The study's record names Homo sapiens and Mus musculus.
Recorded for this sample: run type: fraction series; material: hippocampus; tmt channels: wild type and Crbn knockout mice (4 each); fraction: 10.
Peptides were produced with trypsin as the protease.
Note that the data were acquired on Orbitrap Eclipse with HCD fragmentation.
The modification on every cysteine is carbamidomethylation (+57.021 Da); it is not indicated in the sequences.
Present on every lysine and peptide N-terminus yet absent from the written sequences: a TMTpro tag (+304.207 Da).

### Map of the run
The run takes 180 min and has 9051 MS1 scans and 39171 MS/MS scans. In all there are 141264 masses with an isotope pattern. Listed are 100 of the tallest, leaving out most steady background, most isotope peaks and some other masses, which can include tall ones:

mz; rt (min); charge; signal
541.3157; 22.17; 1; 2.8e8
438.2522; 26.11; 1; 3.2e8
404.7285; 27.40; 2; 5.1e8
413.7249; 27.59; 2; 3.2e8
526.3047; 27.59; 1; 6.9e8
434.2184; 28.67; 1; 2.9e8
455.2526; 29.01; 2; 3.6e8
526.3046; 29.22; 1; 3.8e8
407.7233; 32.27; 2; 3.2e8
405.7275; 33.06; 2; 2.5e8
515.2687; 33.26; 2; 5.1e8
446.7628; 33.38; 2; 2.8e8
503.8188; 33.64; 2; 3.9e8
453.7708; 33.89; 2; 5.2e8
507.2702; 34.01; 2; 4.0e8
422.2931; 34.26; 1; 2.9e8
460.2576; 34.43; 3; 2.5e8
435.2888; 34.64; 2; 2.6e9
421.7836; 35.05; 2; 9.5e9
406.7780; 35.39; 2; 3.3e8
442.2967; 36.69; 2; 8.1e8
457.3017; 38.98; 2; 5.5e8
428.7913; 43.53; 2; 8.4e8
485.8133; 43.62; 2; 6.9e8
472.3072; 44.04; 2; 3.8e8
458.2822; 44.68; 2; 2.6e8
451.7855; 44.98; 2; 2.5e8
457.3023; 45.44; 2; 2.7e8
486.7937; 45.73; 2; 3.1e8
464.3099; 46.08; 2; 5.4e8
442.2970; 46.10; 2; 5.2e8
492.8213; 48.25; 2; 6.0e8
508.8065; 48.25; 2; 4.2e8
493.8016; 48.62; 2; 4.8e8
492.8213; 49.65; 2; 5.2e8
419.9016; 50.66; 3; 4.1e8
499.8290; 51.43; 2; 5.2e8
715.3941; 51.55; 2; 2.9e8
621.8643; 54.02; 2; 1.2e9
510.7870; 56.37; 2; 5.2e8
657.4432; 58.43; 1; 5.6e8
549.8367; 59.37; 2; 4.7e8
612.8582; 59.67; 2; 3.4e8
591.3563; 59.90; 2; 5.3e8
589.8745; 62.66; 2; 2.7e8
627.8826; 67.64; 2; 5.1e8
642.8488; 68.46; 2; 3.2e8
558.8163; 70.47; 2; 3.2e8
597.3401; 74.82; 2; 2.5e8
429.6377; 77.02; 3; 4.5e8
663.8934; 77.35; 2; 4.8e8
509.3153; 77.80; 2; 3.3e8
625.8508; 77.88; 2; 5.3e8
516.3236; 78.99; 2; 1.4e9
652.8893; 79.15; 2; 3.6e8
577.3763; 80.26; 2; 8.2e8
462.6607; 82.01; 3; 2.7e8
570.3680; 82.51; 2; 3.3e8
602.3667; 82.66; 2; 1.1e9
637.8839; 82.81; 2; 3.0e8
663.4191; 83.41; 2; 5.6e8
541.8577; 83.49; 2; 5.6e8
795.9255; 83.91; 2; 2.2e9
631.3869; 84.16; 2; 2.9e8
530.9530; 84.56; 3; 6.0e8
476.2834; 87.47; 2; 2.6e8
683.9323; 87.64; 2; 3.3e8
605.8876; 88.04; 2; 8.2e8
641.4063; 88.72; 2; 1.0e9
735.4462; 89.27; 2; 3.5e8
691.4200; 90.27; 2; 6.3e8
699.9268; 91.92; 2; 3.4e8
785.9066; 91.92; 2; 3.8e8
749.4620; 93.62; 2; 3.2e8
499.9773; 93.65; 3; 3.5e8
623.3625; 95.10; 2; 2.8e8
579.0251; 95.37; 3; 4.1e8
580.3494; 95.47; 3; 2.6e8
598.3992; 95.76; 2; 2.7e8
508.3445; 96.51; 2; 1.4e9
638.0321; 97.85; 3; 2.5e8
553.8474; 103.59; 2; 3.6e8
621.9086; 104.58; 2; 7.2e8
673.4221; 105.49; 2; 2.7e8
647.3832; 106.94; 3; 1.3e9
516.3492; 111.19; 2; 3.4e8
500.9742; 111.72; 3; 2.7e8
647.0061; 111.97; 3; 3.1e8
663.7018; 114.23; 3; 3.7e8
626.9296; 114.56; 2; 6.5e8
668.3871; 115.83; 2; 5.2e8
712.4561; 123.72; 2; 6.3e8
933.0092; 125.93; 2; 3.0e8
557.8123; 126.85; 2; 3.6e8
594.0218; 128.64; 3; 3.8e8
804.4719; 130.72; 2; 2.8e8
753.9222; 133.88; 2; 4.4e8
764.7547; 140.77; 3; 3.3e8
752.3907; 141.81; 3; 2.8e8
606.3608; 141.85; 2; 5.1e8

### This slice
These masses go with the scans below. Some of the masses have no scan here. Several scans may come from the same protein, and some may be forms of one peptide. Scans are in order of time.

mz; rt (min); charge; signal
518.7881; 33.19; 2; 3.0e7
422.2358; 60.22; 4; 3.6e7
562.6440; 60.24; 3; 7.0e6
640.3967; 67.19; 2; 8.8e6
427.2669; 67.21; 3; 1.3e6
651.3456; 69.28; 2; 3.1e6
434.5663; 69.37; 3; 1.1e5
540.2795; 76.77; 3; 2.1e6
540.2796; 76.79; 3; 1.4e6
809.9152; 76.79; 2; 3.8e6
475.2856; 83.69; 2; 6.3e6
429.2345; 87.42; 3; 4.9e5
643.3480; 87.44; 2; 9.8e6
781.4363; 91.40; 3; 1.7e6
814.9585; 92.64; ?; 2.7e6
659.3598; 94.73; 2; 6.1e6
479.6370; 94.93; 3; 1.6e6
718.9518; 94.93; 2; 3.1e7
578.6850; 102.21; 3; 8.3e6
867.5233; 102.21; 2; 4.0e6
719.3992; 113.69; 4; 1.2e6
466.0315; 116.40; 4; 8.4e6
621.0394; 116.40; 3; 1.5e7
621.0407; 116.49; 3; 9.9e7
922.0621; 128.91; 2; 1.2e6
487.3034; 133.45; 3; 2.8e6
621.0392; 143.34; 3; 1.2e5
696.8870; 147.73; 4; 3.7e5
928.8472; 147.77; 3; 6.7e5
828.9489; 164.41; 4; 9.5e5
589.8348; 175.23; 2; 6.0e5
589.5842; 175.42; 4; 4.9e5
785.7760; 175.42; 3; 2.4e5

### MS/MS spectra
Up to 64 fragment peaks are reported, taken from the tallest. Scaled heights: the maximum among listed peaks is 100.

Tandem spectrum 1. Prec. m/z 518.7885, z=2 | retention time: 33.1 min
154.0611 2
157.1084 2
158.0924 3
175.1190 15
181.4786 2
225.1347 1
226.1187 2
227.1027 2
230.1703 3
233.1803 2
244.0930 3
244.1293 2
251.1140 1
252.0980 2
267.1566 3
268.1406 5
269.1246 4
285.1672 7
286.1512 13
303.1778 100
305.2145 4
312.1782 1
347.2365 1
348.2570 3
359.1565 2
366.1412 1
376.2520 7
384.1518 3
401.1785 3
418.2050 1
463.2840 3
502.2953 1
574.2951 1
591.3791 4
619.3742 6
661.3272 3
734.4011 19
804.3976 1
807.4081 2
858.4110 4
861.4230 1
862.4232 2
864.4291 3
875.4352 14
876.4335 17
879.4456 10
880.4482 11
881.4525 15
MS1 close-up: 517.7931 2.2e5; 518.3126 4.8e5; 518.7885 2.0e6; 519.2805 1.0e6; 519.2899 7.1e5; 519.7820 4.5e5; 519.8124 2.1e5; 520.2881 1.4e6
Putative IDs:
  ASGVDQR (prob. 0.95)
Protein: Microtubule-associated protein 6 (Map6, Q7TSJ2)
Peak assignments: 175.1190: y1+; 303.1778: y2+; 418.2050: y3+; 574.2951: y5+; 661.3272: y6+; 376.2520: b1+; 463.2840: b2+; 619.3742: b4+; 734.4011: b5+; 157.1084: y1-H2O+; 158.0924: y1-NH3+; 285.1672: y2-H2O+; 286.1512: y2-NH3+; 401.1785: y3-NH3+; 502.2953: b3-H2O+; 348.2570: a1+; 591.3791: a4+; 226.1187: internal SGV-H2O; 244.0930: internal DQ; 244.1293: internal SGV; 359.1565: internal SGVD; 305.2145: intact tag

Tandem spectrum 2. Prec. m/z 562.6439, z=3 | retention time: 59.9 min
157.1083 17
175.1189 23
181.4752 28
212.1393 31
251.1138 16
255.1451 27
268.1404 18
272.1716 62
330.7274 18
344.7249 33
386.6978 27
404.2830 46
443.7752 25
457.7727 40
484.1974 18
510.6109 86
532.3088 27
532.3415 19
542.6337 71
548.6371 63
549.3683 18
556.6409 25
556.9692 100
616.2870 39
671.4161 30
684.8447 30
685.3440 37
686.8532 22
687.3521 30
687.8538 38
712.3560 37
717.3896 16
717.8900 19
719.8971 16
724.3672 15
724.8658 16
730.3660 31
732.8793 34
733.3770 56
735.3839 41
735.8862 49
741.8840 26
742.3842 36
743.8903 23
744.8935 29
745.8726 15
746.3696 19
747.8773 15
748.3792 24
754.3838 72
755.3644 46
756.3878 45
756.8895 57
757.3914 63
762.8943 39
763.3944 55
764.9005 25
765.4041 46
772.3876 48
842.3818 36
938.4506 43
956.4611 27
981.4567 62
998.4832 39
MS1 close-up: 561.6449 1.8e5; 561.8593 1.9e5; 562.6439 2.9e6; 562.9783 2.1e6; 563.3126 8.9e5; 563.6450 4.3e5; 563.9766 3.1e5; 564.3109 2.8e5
Putative IDs:
  VQRPEPSCRPR (prob. 0.99)
Protein: Microtubule-associated protein 6 (Map6, Q7TSJ2)
Peak assignments: 175.1189: y1+; 272.1716: y2+; 772.3876: y6+; 386.6978: y6++; 998.4832: y8+; 404.2830: b1+; 532.3415: b2+; 344.7249: b3++; 457.7727: b5++; 157.1083: y1-H2O+; 255.1451: y2-NH3+; 754.3838: y6-H2O+; 755.3644: y6-NH3+; 981.4567: y8-NH3+; 671.4161: b3-NH3+; 556.6409: precursor-H2O+++; 556.9692: precursor-NH3+++

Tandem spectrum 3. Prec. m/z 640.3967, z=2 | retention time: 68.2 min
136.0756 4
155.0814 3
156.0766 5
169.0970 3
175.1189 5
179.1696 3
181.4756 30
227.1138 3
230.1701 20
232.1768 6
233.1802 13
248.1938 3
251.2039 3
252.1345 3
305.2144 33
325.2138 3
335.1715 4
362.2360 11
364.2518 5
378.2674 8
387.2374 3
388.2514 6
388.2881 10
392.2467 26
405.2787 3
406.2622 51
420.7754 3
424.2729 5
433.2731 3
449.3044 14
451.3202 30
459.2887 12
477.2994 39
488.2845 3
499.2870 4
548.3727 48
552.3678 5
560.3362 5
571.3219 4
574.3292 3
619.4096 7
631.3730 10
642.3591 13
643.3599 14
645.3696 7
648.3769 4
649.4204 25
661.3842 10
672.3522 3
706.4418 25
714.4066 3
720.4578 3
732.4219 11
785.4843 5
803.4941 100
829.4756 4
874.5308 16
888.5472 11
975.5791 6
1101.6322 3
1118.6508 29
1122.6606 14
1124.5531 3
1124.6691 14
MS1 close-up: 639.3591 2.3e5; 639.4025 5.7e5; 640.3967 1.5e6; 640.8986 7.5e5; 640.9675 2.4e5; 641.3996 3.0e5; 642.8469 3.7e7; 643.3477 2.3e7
Putative IDs:
  TAPGPTK (prob. 0.98)
Protein: Microtubule-associated protein 6 (Map6, Q7TSJ2) (or a close relative)
Peak assignments: 451.3202: y1+; 552.3678: y2+; 649.4204: y3+; 706.4418: y4+; 803.4941: y5+; 874.5308: y6+; 406.2622: b1+; 477.2994: b2+; 631.3730: b4+; 829.4756: b6+; 785.4843: y5-H2O+; 459.2887: b2-H2O+; 378.2674: a1+; 449.3044: a2+; 155.0814: internal PG; 169.0970: internal AP; 252.1345: internal PGP; 305.2144: intact tag

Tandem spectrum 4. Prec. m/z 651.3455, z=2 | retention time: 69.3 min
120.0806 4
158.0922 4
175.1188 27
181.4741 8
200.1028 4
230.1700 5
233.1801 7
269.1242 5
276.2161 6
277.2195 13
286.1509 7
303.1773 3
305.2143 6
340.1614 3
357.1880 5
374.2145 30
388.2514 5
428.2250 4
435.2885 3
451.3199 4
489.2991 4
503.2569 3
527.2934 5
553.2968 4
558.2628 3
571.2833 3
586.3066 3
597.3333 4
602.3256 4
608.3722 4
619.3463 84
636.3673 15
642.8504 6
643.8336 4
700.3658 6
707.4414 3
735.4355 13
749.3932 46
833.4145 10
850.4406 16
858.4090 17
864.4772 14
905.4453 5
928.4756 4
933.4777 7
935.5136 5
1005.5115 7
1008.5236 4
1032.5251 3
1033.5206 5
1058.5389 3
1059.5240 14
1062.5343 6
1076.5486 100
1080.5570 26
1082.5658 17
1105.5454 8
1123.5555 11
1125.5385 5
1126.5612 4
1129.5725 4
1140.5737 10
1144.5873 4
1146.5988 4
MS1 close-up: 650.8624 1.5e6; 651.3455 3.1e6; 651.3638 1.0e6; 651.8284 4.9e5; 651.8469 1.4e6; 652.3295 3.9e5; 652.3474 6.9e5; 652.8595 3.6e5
Putative IDs:
  M[+15.9949]TFVEAQR (prob. 0.99)
Protein: Hyaluronan and proteoglycan link protein 4 (Hapln4, Q80WM4)
Peak assignments: 175.1188: y1+; 303.1773: y2+; 374.2145: y3+; 503.2569: y4+; 602.3256: y5+; 749.3932: y6+; 850.4406: y7+; 553.2968: b2+; 700.3658: b3+; 928.4756: b5+; 158.0922: y1-NH3+; 286.1509: y2-NH3+; 357.1880: y3-NH3+; 833.4145: y7-NH3+; 489.2991: b2-CH4SO+; 636.3673: b3-CH4SO+; 735.4355: b4-CH4SO+; 864.4772: b5-CH4SO+; 935.5136: b6-CH4SO+; 619.3463: precursor-CH4SO++; 120.0806: immonium F; 305.2143: intact tag

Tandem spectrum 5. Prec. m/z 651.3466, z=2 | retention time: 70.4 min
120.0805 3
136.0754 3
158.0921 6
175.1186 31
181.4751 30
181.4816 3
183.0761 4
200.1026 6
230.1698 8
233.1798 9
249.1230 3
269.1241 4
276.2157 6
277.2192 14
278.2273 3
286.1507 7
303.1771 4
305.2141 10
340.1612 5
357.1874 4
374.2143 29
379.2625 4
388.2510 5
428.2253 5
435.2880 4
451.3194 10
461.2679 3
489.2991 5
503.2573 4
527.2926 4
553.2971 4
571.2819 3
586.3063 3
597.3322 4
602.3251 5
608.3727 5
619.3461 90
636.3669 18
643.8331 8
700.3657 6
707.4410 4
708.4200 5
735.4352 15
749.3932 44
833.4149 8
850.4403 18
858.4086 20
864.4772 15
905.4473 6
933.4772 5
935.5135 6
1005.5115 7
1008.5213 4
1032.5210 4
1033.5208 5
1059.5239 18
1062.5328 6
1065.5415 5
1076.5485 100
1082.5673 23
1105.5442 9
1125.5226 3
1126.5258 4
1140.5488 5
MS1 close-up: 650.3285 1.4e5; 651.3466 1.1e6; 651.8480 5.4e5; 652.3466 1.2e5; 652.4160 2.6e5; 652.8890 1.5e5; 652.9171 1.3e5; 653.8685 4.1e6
Same precursor as scan 4. Recurring here: scan 4's b3+, y1+, y2+, y3+, y4+, y5+, y6+ and y7+.
Putative IDs:
  M[+15.9949]TFVEAQR (prob. 0.99)
Protein: Hyaluronan and proteoglycan link protein 4 (Hapln4, Q80WM4)
Peak assignments: 175.1186: y1+; 303.1771: y2+; 374.2143: y3+; 503.2573: y4+; 602.3251: y5+; 749.3932: y6+; 850.4403: y7+; 553.2971: b2+; 700.3657: b3+; 158.0921: y1-NH3+; 286.1507: y2-NH3+; 357.1874: y3-NH3+; 833.4149: y7-NH3+; 489.2991: b2-CH4SO+; 636.3669: b3-CH4SO+; 735.4352: b4-CH4SO+; 864.4772: b5-CH4SO+; 935.5135: b6-CH4SO+; 619.3461: precursor-CH4SO++; 120.0805: immonium F; 305.2141: intact tag

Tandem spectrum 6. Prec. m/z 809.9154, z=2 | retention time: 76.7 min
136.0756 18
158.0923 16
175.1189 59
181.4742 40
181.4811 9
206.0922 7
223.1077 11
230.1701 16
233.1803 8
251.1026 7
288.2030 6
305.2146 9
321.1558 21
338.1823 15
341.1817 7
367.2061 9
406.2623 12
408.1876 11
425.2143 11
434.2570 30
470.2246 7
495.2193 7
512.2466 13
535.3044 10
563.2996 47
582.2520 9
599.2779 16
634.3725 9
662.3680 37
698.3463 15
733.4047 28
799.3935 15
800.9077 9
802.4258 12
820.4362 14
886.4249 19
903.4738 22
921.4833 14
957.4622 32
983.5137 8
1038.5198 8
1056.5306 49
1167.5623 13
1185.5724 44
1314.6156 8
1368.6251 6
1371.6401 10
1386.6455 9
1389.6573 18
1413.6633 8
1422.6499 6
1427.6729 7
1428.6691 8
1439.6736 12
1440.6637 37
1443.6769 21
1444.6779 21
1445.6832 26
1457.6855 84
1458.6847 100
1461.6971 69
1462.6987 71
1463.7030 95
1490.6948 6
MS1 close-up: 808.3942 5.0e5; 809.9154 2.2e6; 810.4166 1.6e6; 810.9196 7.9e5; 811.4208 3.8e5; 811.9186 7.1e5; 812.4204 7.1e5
Putative IDs:
  EEVASTVSSSYR (prob. 0.99)
Protein: Microtubule-associated protein 6 (Map6, Q7TSJ2)
Peak assignments: 175.1189: y1+; 338.1823: y2+; 425.2143: y3+; 512.2466: y4+; 599.2779: y5+; 698.3463: y6+; 799.3935: y7+; 886.4249: y8+; 957.4622: y9+; 1056.5306: y10+; 1185.5724: y11+; 434.2570: b1+; 563.2996: b2+; 662.3680: b3+; 733.4047: b4+; 820.4362: b5+; 921.4833: b6+; 158.0923: y1-NH3+; 321.1558: y2-NH3+; 408.1876: y3-NH3+; 495.2193: y4-NH3+; 582.2520: y5-NH3+; 470.2246: y9-H2O++; 1038.5198: y10-H2O+; 1167.5623: y11-H2O+; 802.4258: b5-H2O+; 903.4738: b6-H2O+; 406.2623: a1+; 535.3044: a2+; 634.3725: a3+; 800.9077: precursor-H2O++; 223.1077: internal SY-CO; 251.1026: internal SY; 136.0756: immonium Y; 305.2146: intact tag

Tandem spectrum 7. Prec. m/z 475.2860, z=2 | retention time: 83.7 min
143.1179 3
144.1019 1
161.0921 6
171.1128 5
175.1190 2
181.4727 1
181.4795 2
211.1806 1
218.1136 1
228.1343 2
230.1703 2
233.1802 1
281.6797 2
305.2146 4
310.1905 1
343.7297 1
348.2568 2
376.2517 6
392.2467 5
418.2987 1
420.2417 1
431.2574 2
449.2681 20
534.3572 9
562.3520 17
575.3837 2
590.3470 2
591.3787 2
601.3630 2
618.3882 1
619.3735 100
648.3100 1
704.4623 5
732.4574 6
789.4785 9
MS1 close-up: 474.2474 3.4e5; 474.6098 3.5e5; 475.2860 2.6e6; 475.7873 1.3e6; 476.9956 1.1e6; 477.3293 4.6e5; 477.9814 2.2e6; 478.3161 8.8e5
Putative IDs:
  SGLGLGAA (prob. 0.99)
Protein: Microtubule-associated protein 6 (Map6, Q7TSJ2)
Peak assignments: 161.0921: y2+; 218.1136: y3+; 392.2467: b1+; 449.2681: b2+; 562.3520: b3+; 619.3735: b4+; 732.4574: b5+; 789.4785: b6+; 431.2574: b2-H2O+; 601.3630: b4-H2O+; 534.3572: a3+; 591.3787: a4+; 704.4623: a5+; 143.1179: internal GL-CO; 171.1128: internal GL; 228.1343: internal GLG; 305.2146: intact tag

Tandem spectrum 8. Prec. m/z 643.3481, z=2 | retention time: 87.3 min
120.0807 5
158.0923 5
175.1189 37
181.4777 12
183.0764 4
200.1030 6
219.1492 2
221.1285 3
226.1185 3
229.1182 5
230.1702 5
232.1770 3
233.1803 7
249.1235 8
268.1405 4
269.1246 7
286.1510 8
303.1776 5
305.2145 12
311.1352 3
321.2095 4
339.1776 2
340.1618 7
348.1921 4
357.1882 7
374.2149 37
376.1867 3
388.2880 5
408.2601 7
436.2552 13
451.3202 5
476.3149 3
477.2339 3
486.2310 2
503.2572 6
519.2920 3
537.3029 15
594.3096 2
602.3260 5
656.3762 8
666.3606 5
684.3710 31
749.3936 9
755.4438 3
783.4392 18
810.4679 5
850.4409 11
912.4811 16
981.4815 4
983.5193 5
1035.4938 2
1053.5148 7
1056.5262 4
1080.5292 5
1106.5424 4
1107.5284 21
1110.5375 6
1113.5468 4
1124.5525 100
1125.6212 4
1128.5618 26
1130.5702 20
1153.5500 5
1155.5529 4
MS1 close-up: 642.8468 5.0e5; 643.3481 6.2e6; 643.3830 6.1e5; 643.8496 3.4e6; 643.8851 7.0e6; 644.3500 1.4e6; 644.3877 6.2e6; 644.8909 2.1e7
Relative to scan 4, the neutral mass is about 15.99 Da lighter. Recurring here: scan 4's y1+, y2+, y3+, y4+, y5+, y6+ and y7+. Moved by the same mass: scan 4's b2+ to 537.3029, b3+ to 684.3710, b5+ to 912.4811.
Putative IDs:
  MTFVEAQR (prob. 0.99)
Protein: Hyaluronan and proteoglycan link protein 4 (Hapln4, Q80WM4)
Peak assignments: 175.1189: y1+; 303.1776: y2+; 374.2149: y3+; 503.2572: y4+; 602.3260: y5+; 749.3936: y6+; 850.4409: y7+; 436.2552: b1+; 537.3029: b2+; 684.3710: b3+; 783.4392: b4+; 912.4811: b5+; 983.5193: b6+; 158.0923: y1-NH3+; 286.1510: y2-NH3+; 357.1882: y3-NH3+; 486.2310: y4-NH3+; 519.2920: b2-H2O+; 666.3606: b3-H2O+; 408.2601: a1+; 656.3762: a3+; 755.4438: a4+; 200.1030: internal AQ; 221.1285: internal TF-CO; 229.1182: internal VE; 249.1235: internal TF; 348.1921: internal TFV; 376.1867: internal FVE; 477.2339: internal TFVE; 120.0807: immonium F; 305.2145: intact tag

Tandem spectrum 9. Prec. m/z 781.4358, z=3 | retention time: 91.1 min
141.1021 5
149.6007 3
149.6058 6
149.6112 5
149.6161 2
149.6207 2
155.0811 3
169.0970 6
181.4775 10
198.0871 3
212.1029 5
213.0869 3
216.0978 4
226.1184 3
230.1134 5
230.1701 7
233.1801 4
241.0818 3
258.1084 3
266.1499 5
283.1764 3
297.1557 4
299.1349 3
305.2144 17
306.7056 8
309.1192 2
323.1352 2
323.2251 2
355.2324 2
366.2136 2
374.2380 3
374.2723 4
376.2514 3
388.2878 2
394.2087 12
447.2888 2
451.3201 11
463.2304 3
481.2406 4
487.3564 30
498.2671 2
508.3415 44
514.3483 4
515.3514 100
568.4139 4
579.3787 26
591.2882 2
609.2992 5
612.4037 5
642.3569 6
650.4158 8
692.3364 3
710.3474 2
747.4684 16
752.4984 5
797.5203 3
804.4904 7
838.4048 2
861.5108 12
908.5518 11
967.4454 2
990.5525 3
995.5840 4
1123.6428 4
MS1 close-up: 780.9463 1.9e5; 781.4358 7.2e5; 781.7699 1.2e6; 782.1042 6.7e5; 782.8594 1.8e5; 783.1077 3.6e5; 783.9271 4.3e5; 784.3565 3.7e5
Putative IDs:
  PLPPAQSQTQEGGPAAGK (prob. 0.99)
Protein: Microtubule-associated protein 6 (Map6, Q7TSJ2)
Peak assignments: 451.3201: y1+; 508.3415: y2+; 579.3787: y3+; 650.4158: y4+; 747.4684: y5+; 374.2380: y5++; 804.4904: y6+; 861.5108: y7+; 990.5525: y8+; 515.3514: b2+; 612.4037: b3+; 908.5518: b6+; 995.5840: b7+; 1123.6428: b8+; 374.2723: a1+; 487.3564: a2+; 141.1021: internal PA-CO; 155.0811: internal GP; 169.0970: internal PA; 198.0871: internal QS-H2O; 212.1029: internal GGP; 216.0978: internal QS; 226.1184: internal GPA; 230.1134: internal QT; 258.1084: internal QE; 266.1499: internal PPA; 297.1557: internal PAQ; 394.2087: internal PPAQ; 481.2406: internal PPAQS; 609.2992: internal PPAQSQ; 305.2144: intact tag

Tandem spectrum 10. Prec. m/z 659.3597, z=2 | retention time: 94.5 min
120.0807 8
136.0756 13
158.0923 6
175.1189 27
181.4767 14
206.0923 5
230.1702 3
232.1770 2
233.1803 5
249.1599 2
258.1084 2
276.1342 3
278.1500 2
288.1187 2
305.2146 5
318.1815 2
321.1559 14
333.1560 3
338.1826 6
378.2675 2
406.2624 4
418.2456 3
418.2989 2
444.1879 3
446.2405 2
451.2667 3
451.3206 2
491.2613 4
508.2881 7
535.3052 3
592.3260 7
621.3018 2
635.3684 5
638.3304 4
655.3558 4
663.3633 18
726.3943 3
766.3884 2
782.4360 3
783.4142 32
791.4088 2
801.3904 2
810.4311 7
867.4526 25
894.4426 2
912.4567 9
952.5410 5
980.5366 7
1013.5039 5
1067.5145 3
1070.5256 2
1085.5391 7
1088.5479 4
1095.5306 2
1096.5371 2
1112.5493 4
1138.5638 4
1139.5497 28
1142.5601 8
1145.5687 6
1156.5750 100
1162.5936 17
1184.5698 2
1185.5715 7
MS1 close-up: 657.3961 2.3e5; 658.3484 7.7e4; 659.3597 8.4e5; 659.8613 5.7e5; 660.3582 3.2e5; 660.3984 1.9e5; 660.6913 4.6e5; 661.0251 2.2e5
Putative IDs:
  TEGAFGLYR (prob. 0.99)
Protein: Mitochondrial adenyl nucleotide antiporter SLC25A25 (Slc25a25, A2ASZ8)
Peak assignments: 175.1189: y1+; 338.1826: y2+; 451.2667: y3+; 508.2881: y4+; 655.3558: y5+; 726.3943: y6+; 783.4142: y7+; 912.4567: y8+; 406.2624: b1+; 535.3052: b2+; 592.3260: b3+; 663.3633: b4+; 810.4311: b5+; 867.4526: b6+; 980.5366: b7+; 158.0923: y1-NH3+; 321.1559: y2-NH3+; 491.2613: y4-NH3+; 638.3304: y5-NH3+; 766.3884: y7-NH3+; 894.4426: y8-H2O+; 378.2675: a1+; 635.3684: a4+; 782.4360: a5+; 952.5410: a7+; 258.1084: internal EGA; 276.1342: internal GAF; 318.1815: internal FGL; 333.1560: internal GAFG; 120.0807: immonium F; 136.0756: immonium Y; 305.2146: intact tag

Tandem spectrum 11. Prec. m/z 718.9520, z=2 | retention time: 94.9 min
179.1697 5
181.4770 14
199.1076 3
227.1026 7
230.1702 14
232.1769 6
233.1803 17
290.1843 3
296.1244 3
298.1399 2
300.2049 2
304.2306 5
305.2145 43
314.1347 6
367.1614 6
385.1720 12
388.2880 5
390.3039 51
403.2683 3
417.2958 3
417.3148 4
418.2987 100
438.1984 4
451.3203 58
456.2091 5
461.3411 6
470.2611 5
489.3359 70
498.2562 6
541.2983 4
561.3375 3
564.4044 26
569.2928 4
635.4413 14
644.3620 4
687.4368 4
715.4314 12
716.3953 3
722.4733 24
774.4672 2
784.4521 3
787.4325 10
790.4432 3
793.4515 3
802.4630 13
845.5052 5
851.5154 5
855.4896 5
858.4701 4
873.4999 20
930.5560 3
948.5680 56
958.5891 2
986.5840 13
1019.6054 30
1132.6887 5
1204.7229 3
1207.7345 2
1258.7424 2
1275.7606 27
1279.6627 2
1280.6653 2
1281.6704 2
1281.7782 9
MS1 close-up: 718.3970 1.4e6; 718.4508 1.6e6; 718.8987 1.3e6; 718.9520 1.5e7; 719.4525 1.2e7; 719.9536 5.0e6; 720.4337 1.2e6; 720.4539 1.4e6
Putative IDs:
  IAPESAIK (prob. 0.99)
Protein: Mitochondrial adenyl nucleotide antiporter SLC25A25 (Slc25a25, A2ASZ8) (or a close relative)
Peak assignments: 451.3203: y1+; 564.4044: y2+; 635.4413: y3+; 722.4733: y4+; 851.5154: y5+; 948.5680: y6+; 1019.6054: y7+; 418.2987: b1+; 489.3359: b2+; 715.4314: b4+; 802.4630: b5+; 873.4999: b6+; 986.5840: b7+; 930.5560: y6-H2O+; 784.4521: b5-H2O+; 855.4896: b6-H2O+; 390.3039: a1+; 461.3411: a2+; 687.4368: a4+; 774.4672: a5+; 845.5052: a6+; 958.5891: a7+; 199.1076: internal PE-CO; 227.1026: internal PE; 296.1244: internal PES-H2O; 298.1399: internal APE; 314.1347: internal PES; 385.1720: internal APES; 498.2562: internal PESAI; 305.2145: intact tag

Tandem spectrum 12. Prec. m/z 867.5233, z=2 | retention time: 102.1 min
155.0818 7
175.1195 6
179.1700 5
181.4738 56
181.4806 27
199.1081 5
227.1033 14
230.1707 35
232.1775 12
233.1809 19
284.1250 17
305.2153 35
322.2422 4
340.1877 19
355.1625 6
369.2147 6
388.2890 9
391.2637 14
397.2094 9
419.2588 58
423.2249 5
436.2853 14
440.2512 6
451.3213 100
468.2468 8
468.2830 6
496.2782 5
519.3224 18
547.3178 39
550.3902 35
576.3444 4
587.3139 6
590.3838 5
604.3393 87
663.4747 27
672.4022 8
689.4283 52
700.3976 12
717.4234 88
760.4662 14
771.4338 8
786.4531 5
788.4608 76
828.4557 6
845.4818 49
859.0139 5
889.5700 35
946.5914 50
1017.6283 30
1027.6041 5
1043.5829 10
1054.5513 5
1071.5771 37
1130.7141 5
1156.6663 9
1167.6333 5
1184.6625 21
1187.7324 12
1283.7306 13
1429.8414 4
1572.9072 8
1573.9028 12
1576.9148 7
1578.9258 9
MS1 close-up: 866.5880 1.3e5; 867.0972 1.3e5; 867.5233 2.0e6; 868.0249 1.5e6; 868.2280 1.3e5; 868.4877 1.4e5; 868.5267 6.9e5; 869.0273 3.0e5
Putative IDs:
  NQGLAGPELVK (prob. 0.99)
Protein: Microtubule-associated protein 6 (Map6, Q7TSJ2)
Peak assignments: 451.3213: y1+; 550.3902: y2+; 663.4747: y3+; 889.5700: y5+; 946.5914: y6+; 1017.6283: y7+; 1130.7141: y8+; 1187.7324: y9+; 419.2588: b1+; 547.3178: b2+; 604.3393: b3+; 717.4234: b4+; 788.4608: b5+; 845.4818: b6+; 1071.5771: b8+; 1184.6625: b9+; 1283.7306: b10+; 436.2853: y5-H2O++; 587.3139: b3-NH3+; 700.3976: b4-NH3+; 771.4338: b5-NH3+; 828.4557: b6-NH3+; 1054.5513: b8-NH3+; 1167.6333: b9-NH3+; 391.2637: a1+; 519.3224: a2+; 576.3444: a3+; 689.4283: a4+; 760.4662: a5+; 1043.5829: a8+; 1156.6663: a9+; 859.0139: precursor-NH3++; 155.0818: internal GP; 199.1081: internal PE-CO; 227.1033: internal PE; 284.1250: internal GPE; 340.1877: internal PEL; 355.1625: internal AGPE; 397.2094: internal GPEL; 305.2153: intact tag

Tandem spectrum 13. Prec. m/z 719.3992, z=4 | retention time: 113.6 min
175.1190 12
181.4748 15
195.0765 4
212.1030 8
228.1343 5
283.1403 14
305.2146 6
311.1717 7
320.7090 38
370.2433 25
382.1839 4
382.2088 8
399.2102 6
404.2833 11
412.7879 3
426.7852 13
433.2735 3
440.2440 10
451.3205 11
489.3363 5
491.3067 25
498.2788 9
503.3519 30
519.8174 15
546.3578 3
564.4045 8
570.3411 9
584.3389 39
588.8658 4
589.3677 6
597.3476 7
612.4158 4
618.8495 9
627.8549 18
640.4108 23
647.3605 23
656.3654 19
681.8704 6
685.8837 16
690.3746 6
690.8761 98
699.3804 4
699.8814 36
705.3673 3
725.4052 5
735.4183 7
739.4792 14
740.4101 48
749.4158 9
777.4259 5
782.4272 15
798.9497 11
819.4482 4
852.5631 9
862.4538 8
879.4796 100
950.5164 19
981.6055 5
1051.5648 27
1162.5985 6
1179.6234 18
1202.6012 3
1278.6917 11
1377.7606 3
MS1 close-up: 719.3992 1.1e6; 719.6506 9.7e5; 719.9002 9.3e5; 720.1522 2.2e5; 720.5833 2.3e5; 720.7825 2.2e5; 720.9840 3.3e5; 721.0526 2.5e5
Putative IDs:
  VVHVLEGESGSVVVQTAPGQVVSHR (prob. 0.99)
Protein: Hyaluronan and proteoglycan link protein 4 (Hapln4, Q80WM4)
Peak assignments: 175.1190: y1+; 399.2102: y3+; 498.2788: y4+; 597.3476: y5+; 725.4052: y6+; 782.4272: y7+; 879.4796: y8+; 440.2440: y8++; 950.5164: y9+; 1051.5648: y10+; 1179.6234: y11+; 1278.6917: y12+; 1377.7606: y13+; 404.2833: b1+; 503.3519: b2+; 640.4108: b3+; 320.7090: b3++; 739.4792: b4+; 370.2433: b4++; 852.5631: b5+; 426.7852: b5++; 981.6055: b6+; 491.3067: b6++; 519.8174: b7++; 584.3389: b8++; 627.8549: b9++; 656.3654: b10++; 699.8814: b11++; 749.4158: b12++; 798.9497: b13++; 382.1839: y3-NH3+; 862.4538: y8-NH3+; 1162.5985: y11-NH3+; 618.8495: b9-H2O++; 647.3605: b10-H2O++; 690.8761: b11-H2O++; 740.4101: b12-H2O++; 612.4158: a3+; 228.1343: internal VQ; 283.1403: internal PGQ; 382.2088: internal PGQV; 305.2146: intact tag

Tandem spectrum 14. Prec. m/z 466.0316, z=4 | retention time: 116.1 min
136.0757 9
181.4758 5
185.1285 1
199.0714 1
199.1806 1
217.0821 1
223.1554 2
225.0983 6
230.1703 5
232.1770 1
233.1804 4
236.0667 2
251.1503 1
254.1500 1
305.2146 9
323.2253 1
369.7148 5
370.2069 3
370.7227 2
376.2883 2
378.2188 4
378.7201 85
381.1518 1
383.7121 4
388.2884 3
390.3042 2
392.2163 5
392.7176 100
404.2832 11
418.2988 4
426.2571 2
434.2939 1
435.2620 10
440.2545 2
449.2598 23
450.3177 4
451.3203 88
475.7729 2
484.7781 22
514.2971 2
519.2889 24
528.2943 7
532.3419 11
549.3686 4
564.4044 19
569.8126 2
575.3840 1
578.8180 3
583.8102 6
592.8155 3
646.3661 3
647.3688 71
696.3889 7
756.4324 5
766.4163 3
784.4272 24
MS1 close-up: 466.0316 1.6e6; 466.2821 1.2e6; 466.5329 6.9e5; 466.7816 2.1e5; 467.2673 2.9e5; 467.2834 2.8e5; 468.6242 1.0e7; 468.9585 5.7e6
Putative IDs:
  VQDHIASELLK (prob. 0.99)
Protein: Microtubule-associated protein 6 (Map6, Q7TSJ2)
Peak assignments: 451.3203: y1+; 564.4044: y2+; 404.2832: b1+; 532.3419: b2+; 647.3688: b3+; 784.4272: b4+; 392.7176: b4++; 449.2598: b5++; 484.7781: b6++; 528.2943: b7++; 592.8155: b8++; 434.2939: y1-NH3+; 766.4163: b4-H2O+; 383.7121: b4-H2O++; 440.2545: b5-H2O++; 475.7729: b6-H2O++; 519.2889: b7-H2O++; 583.8102: b8-H2O++; 376.2883: a1+; 756.4324: a4+; 185.1285: internal IA; 199.0714: internal SE-H2O; 217.0821: internal SE; 223.1554: internal HI-CO; 251.1503: internal HI; 381.1518: internal QDH; 305.2146: intact tag

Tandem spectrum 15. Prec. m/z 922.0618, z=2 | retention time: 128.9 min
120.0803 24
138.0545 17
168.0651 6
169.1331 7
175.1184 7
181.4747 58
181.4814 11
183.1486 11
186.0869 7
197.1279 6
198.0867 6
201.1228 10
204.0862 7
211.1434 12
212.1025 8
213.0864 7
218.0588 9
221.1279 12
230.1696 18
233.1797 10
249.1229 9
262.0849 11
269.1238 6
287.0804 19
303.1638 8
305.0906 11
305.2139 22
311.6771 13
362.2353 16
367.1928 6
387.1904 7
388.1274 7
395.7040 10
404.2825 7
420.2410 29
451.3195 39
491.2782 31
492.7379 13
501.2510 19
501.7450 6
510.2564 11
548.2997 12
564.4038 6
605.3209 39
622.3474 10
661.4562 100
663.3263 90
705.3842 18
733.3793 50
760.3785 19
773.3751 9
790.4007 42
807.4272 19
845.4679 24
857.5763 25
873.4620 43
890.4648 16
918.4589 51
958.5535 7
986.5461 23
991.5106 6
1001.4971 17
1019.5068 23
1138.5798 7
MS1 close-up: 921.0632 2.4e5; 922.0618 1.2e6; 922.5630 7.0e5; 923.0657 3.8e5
Putative IDs:
  N[+0.9840]QDPIIPVPLK (prob. 0.99)
Protein: Microtubule-associated protein 6 (Map6, Q7TSJ2)
Peak assignments: 451.3195: y1+; 564.4038: y2+; 661.4562: y3+; 857.5763: y5+; 420.2410: b1+; 548.2997: b2+; 663.3263: b3+; 760.3785: b4+; 873.4620: b5+; 986.5461: b6+; 845.4679: a5+; 958.5535: a6+; 305.2139: intact tag

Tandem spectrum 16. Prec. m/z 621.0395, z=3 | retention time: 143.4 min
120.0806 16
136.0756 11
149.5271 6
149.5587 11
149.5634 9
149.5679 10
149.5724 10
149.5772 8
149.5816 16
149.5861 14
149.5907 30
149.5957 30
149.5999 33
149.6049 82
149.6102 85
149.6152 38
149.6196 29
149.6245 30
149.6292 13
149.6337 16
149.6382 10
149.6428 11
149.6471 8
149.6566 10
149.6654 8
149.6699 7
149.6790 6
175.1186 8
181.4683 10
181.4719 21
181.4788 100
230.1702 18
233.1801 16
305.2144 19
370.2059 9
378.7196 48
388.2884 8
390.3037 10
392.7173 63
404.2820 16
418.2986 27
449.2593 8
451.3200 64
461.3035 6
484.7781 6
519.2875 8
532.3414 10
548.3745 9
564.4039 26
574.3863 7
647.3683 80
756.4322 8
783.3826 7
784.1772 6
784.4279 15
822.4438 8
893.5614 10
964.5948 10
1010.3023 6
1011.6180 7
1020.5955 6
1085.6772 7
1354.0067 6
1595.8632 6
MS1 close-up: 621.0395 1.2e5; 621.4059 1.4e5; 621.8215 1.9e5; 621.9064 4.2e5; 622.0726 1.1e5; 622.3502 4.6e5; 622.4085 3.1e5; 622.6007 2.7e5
Same neutral mass as scan 14, in a different charge state, but 27 min later. Recurring here: that scan's b2+, b3+, b4+, b4++, b5++, b6++, y1+ and y2+.
Putative IDs:
  VQDHIASELLK (prob. 0.99)
Protein: Microtubule-associated protein 6 (Map6, Q7TSJ2)
Peak assignments: 451.3200: y1+; 564.4039: y2+; 893.5614: y5+; 964.5948: y6+; 404.2820: b1+; 532.3414: b2+; 647.3683: b3+; 784.4279: b4+; 392.7173: b4++; 449.2593: b5++; 484.7781: b6++; 519.2875: b7-H2O++; 756.4322: a4+; 305.2144: intact tag

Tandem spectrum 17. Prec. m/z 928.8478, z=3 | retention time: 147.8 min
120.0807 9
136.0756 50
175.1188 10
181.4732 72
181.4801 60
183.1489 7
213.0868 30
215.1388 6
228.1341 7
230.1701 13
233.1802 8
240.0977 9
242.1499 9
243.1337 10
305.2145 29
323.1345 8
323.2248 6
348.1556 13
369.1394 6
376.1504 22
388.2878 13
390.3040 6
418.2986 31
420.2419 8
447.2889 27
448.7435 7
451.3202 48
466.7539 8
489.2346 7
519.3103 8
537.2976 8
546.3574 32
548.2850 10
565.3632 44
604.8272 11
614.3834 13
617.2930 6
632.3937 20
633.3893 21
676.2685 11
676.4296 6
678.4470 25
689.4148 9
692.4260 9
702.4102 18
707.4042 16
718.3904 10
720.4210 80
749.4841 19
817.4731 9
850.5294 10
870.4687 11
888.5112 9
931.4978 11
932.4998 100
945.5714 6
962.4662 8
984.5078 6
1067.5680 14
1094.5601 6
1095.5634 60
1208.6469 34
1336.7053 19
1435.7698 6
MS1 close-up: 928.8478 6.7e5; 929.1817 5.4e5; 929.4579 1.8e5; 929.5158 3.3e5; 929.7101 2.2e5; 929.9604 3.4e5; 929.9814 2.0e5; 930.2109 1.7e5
Putative IDs:
  LQSSPDYLQVLEEQTALNK (prob. 0.99)
Protein: SLIT and NTRK-like protein 4 (Slitrk4, Q810B8)
Peak assignments: 451.3202: y1+; 565.3632: y2+; 678.4470: y3+; 749.4841: y4+; 850.5294: y5+; 418.2986: b1+; 546.3574: b2+; 633.3893: b3+; 720.4210: b4+; 817.4731: b5+; 932.4998: b6+; 1095.5634: b7+; 1208.6469: b8+; 1336.7053: b9+; 1435.7698: b10+; 1067.5680: y16-H2O++; 702.4102: b4-H2O+; 390.3040: a1+; 692.4260: a4+; 213.0868: internal PD; 215.1388: internal LE-CO; 228.1341: internal QV; 242.1499: internal LQ; 243.1337: internal LE; 376.1504: internal PDY; 489.2346: internal PDYL; 617.2930: internal PDYLQ; 136.0756: immonium Y; 305.2145: intact tag

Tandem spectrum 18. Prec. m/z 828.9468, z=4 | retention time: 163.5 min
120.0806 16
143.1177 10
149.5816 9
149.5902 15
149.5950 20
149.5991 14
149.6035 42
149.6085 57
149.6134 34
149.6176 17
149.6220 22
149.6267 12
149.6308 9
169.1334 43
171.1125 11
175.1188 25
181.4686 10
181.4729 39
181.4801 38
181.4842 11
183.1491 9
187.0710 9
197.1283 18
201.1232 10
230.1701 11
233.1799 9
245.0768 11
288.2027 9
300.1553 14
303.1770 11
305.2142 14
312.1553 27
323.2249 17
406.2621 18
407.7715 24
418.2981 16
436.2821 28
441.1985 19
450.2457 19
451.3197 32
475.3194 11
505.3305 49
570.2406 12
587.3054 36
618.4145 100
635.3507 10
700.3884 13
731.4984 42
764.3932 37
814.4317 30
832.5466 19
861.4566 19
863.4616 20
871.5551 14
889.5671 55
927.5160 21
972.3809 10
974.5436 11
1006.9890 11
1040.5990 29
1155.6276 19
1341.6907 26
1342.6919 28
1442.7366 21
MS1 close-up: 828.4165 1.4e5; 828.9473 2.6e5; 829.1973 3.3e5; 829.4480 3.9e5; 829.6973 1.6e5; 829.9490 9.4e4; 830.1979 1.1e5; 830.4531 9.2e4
Putative IDs:
  TVLLTGLEGIPVDEETGEDLLNIHFQR (prob. 0.99)
Protein: N-myc-interactor (Nmi, O35309)
Peak assignments: 175.1188: y1+; 303.1770: y2+; 450.2457: y3+; 587.3054: y4+; 700.3884: y5+; 814.4317: y6+; 927.5160: y7+; 1040.5990: y8+; 1155.6276: y9+; 1341.6907: y11+; 1442.7366: y12+; 406.2621: b1+; 505.3305: b2+; 618.4145: b3+; 731.4984: b4+; 832.5466: b5+; 889.5671: b6+; 871.5551: b6-H2O+; 300.1553: internal GLE; 312.1553: internal PVD; 441.1985: internal PVDE; 570.2406: internal PVDEE; 120.0806: immonium F; 305.2142: intact tag; 1342.6919: y11+ isotope

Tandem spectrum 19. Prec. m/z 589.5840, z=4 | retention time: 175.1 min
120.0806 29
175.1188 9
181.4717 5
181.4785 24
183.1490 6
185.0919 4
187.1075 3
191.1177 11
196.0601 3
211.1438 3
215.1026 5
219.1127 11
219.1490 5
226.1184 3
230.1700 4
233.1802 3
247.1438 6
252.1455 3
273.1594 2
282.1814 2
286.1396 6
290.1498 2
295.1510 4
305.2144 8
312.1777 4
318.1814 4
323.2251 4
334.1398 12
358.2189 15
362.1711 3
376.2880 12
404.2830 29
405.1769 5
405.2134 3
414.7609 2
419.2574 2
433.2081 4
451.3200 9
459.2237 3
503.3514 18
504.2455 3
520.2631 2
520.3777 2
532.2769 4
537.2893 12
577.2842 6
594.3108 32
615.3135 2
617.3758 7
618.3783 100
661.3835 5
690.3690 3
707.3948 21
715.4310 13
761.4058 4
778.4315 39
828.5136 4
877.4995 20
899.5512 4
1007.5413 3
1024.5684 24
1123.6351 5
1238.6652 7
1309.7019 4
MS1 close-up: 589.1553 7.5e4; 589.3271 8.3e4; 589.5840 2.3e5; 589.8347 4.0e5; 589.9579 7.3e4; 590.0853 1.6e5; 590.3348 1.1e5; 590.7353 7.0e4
Putative IDs:
  VVDPLAFADVFVALGPQHR (prob. 0.99)
Protein: Hyaluronan and proteoglycan link protein 4 (Hapln4, Q80WM4)
Peak assignments: 175.1188: y1+; 312.1777: y2+; 537.2893: y4+; 594.3108: y5+; 707.3948: y6+; 778.4315: y7+; 877.4995: y8+; 1024.5684: y9+; 1123.6351: y10+; 1238.6652: y11+; 1309.7019: y12+; 404.2830: b1+; 503.3514: b2+; 618.3783: b3+; 715.4310: b4+; 828.5136: b5+; 899.5512: b6+; 295.1510: y2-NH3+; 520.2631: y4-NH3+; 577.2842: y5-NH3+; 690.3690: y6-NH3+; 761.4058: y7-NH3+; 1007.5413: y9-NH3+; 376.2880: a1+; 183.1490: internal PL-CO; 187.1075: internal VD-CO; 191.1177: internal AF-CO; 211.1438: internal PL; 215.1026: internal VD; 219.1127: internal AF; 219.1490: internal VF-CO; 226.1184: internal PQ; 247.1438: internal VF; 282.1814: internal PLA; 286.1396: internal ADV; 290.1498: internal AFA; 318.1814: internal FVA; 334.1398: internal FAD; 362.1711: internal DVF; 405.1769: internal AFAD; 433.2081: internal FADV; 615.3135: internal PLAFAD; 120.0806: immonium F; 305.2144: intact tag

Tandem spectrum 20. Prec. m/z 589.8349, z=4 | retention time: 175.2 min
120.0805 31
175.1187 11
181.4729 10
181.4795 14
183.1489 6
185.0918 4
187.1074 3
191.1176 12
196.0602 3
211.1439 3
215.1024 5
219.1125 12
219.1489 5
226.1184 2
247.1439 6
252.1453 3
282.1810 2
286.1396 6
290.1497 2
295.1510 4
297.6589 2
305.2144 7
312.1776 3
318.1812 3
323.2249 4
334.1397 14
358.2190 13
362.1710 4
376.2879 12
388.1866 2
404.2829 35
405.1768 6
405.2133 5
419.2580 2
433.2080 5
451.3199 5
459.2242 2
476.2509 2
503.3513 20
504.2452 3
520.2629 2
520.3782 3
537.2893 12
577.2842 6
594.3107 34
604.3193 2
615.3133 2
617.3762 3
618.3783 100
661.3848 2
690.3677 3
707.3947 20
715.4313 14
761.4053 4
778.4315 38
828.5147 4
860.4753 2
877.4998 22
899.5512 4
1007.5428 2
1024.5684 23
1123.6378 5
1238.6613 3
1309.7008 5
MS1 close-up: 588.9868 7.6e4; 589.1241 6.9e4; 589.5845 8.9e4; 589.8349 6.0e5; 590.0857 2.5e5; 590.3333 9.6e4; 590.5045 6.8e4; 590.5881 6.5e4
Putative IDs:
  VVDPLAFADVFVALGPQHR at M+1 (prob. 0.99)
Protein: Hyaluronan and proteoglycan link protein 4 (Hapln4, Q80WM4)
Peak assignments: 175.1187: y1+; 312.1776: y2+; 537.2893: y4+; 594.3107: y5+; 297.6589: y5++; 707.3947: y6+; 778.4315: y7+; 877.4998: y8+; 1024.5684: y9+; 1123.6378: y10+; 1238.6613: y11+; 1309.7008: y12+; 404.2829: b1+; 503.3513: b2+; 618.3783: b3+; 715.4313: b4+; 828.5147: b5+; 899.5512: b6+; 295.1510: y2-NH3+; 520.2629: y4-NH3+; 577.2842: y5-NH3+; 690.3677: y6-NH3+; 761.4053: y7-NH3+; 860.4753: y8-NH3+; 1007.5428: y9-NH3+; 376.2879: a1+; 183.1489: internal PL-CO; 187.1074: internal VD-CO; 191.1176: internal AF-CO; 211.1439: internal PL; 215.1024: internal VD; 219.1125: internal AF; 219.1489: internal VF-CO; 226.1184: internal PQ; 247.1439: internal VF; 282.1810: internal PLA; 286.1396: internal ADV; 290.1497: internal AFA; 318.1812: internal FVA; 334.1397: internal FAD; 362.1710: internal DVF; 405.1768: internal AFAD; 433.2080: internal FADV; 615.3133: internal PLAFAD; 120.0805: immonium F; 305.2144: intact tag

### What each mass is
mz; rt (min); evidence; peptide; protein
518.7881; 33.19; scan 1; ASGVDQR; Map6
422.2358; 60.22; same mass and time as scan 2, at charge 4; VQRPEPSCRPR; Map6
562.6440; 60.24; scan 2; VQRPEPSCRPR; Map6
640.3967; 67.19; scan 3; TAPGPTK; Map6 (or a close relative)
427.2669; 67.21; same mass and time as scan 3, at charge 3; TAPGPTK; Map6 (or a close relative)
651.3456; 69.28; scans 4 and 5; M[+15.9949]TFVEAQR; Hapln4
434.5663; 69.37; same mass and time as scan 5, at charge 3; M[+15.9949]TFVEAQR; Hapln4
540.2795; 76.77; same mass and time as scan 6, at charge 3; EEVASTVSSSYR; Map6
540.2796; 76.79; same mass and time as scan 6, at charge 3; EEVASTVSSSYR; Map6
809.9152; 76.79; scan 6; EEVASTVSSSYR; Map6
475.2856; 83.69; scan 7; SGLGLGAA; Map6
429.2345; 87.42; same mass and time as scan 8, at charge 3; MTFVEAQR; Hapln4
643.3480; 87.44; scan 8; MTFVEAQR; Hapln4
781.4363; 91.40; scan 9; PLPPAQSQTQEGGPAAGK; Map6
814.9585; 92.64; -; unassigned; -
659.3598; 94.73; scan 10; TEGAFGLYR; Slc25a25
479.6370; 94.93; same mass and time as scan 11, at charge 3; IAPESAIK; Slc25a25 (or a close relative)
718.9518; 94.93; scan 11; IAPESAIK; Slc25a25 (or a close relative)
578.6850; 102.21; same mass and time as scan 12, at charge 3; NQGLAGPELVK; Map6
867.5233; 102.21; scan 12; NQGLAGPELVK; Map6
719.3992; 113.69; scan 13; VVHVLEGESGSVVVQTAPGQVVSHR; Hapln4
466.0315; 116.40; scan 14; VQDHIASELLK; Map6
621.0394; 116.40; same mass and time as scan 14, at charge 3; VQDHIASELLK; Map6
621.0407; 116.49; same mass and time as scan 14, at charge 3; VQDHIASELLK; Map6
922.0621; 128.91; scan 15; N[+0.9840]QDPIIPVPLK; Map6
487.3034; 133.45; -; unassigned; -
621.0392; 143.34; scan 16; VQDHIASELLK; Map6
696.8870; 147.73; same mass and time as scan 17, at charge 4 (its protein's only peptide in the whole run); LQSSPDYLQVLEEQTALNK; Slitrk4 (rests on one peptide)
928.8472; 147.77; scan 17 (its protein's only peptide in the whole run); LQSSPDYLQVLEEQTALNK; Slitrk4 (rests on one peptide)
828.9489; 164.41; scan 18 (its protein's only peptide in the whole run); TVLLTGLEGIPVDEETGEDLLNIHFQR; Nmi (rests on one peptide)
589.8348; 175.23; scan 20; VVDPLAFADVFVALGPQHR at M+1; Hapln4
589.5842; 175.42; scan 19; VVDPLAFADVFVALGPQHR; Hapln4
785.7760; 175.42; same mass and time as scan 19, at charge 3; VVDPLAFADVFVALGPQHR; Hapln4

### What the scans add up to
- Scans 1, 2, 3, 6, 7, 9, 12, 14, 15 and 16: 9 peptides of Microtubule-associated protein 6 (Map6, Q7TSJ2). These scans cover residues 98-105, 128-138, 227-233, 255-272, 420-431, 634-640, 663-673, 762-772 and 841-851 of its 906 residues. 1 of the peptides could also come from a close relative.
- Scans 4, 5, 8, 13, 19 and 20: 3 peptides of Hyaluronan and proteoglycan link protein 4 (Hapln4, Q80WM4). These scans cover residues 37-61, 90-108 and 177-184 of its 400 residues.
- Scans 10 and 11: 2 peptides of Mitochondrial adenyl nucleotide antiporter SLC25A25 (Slc25a25, A2ASZ8). These scans cover residues 253-260 and 429-437 of its 469 residues. 1 of the peptides could also come from a close relative.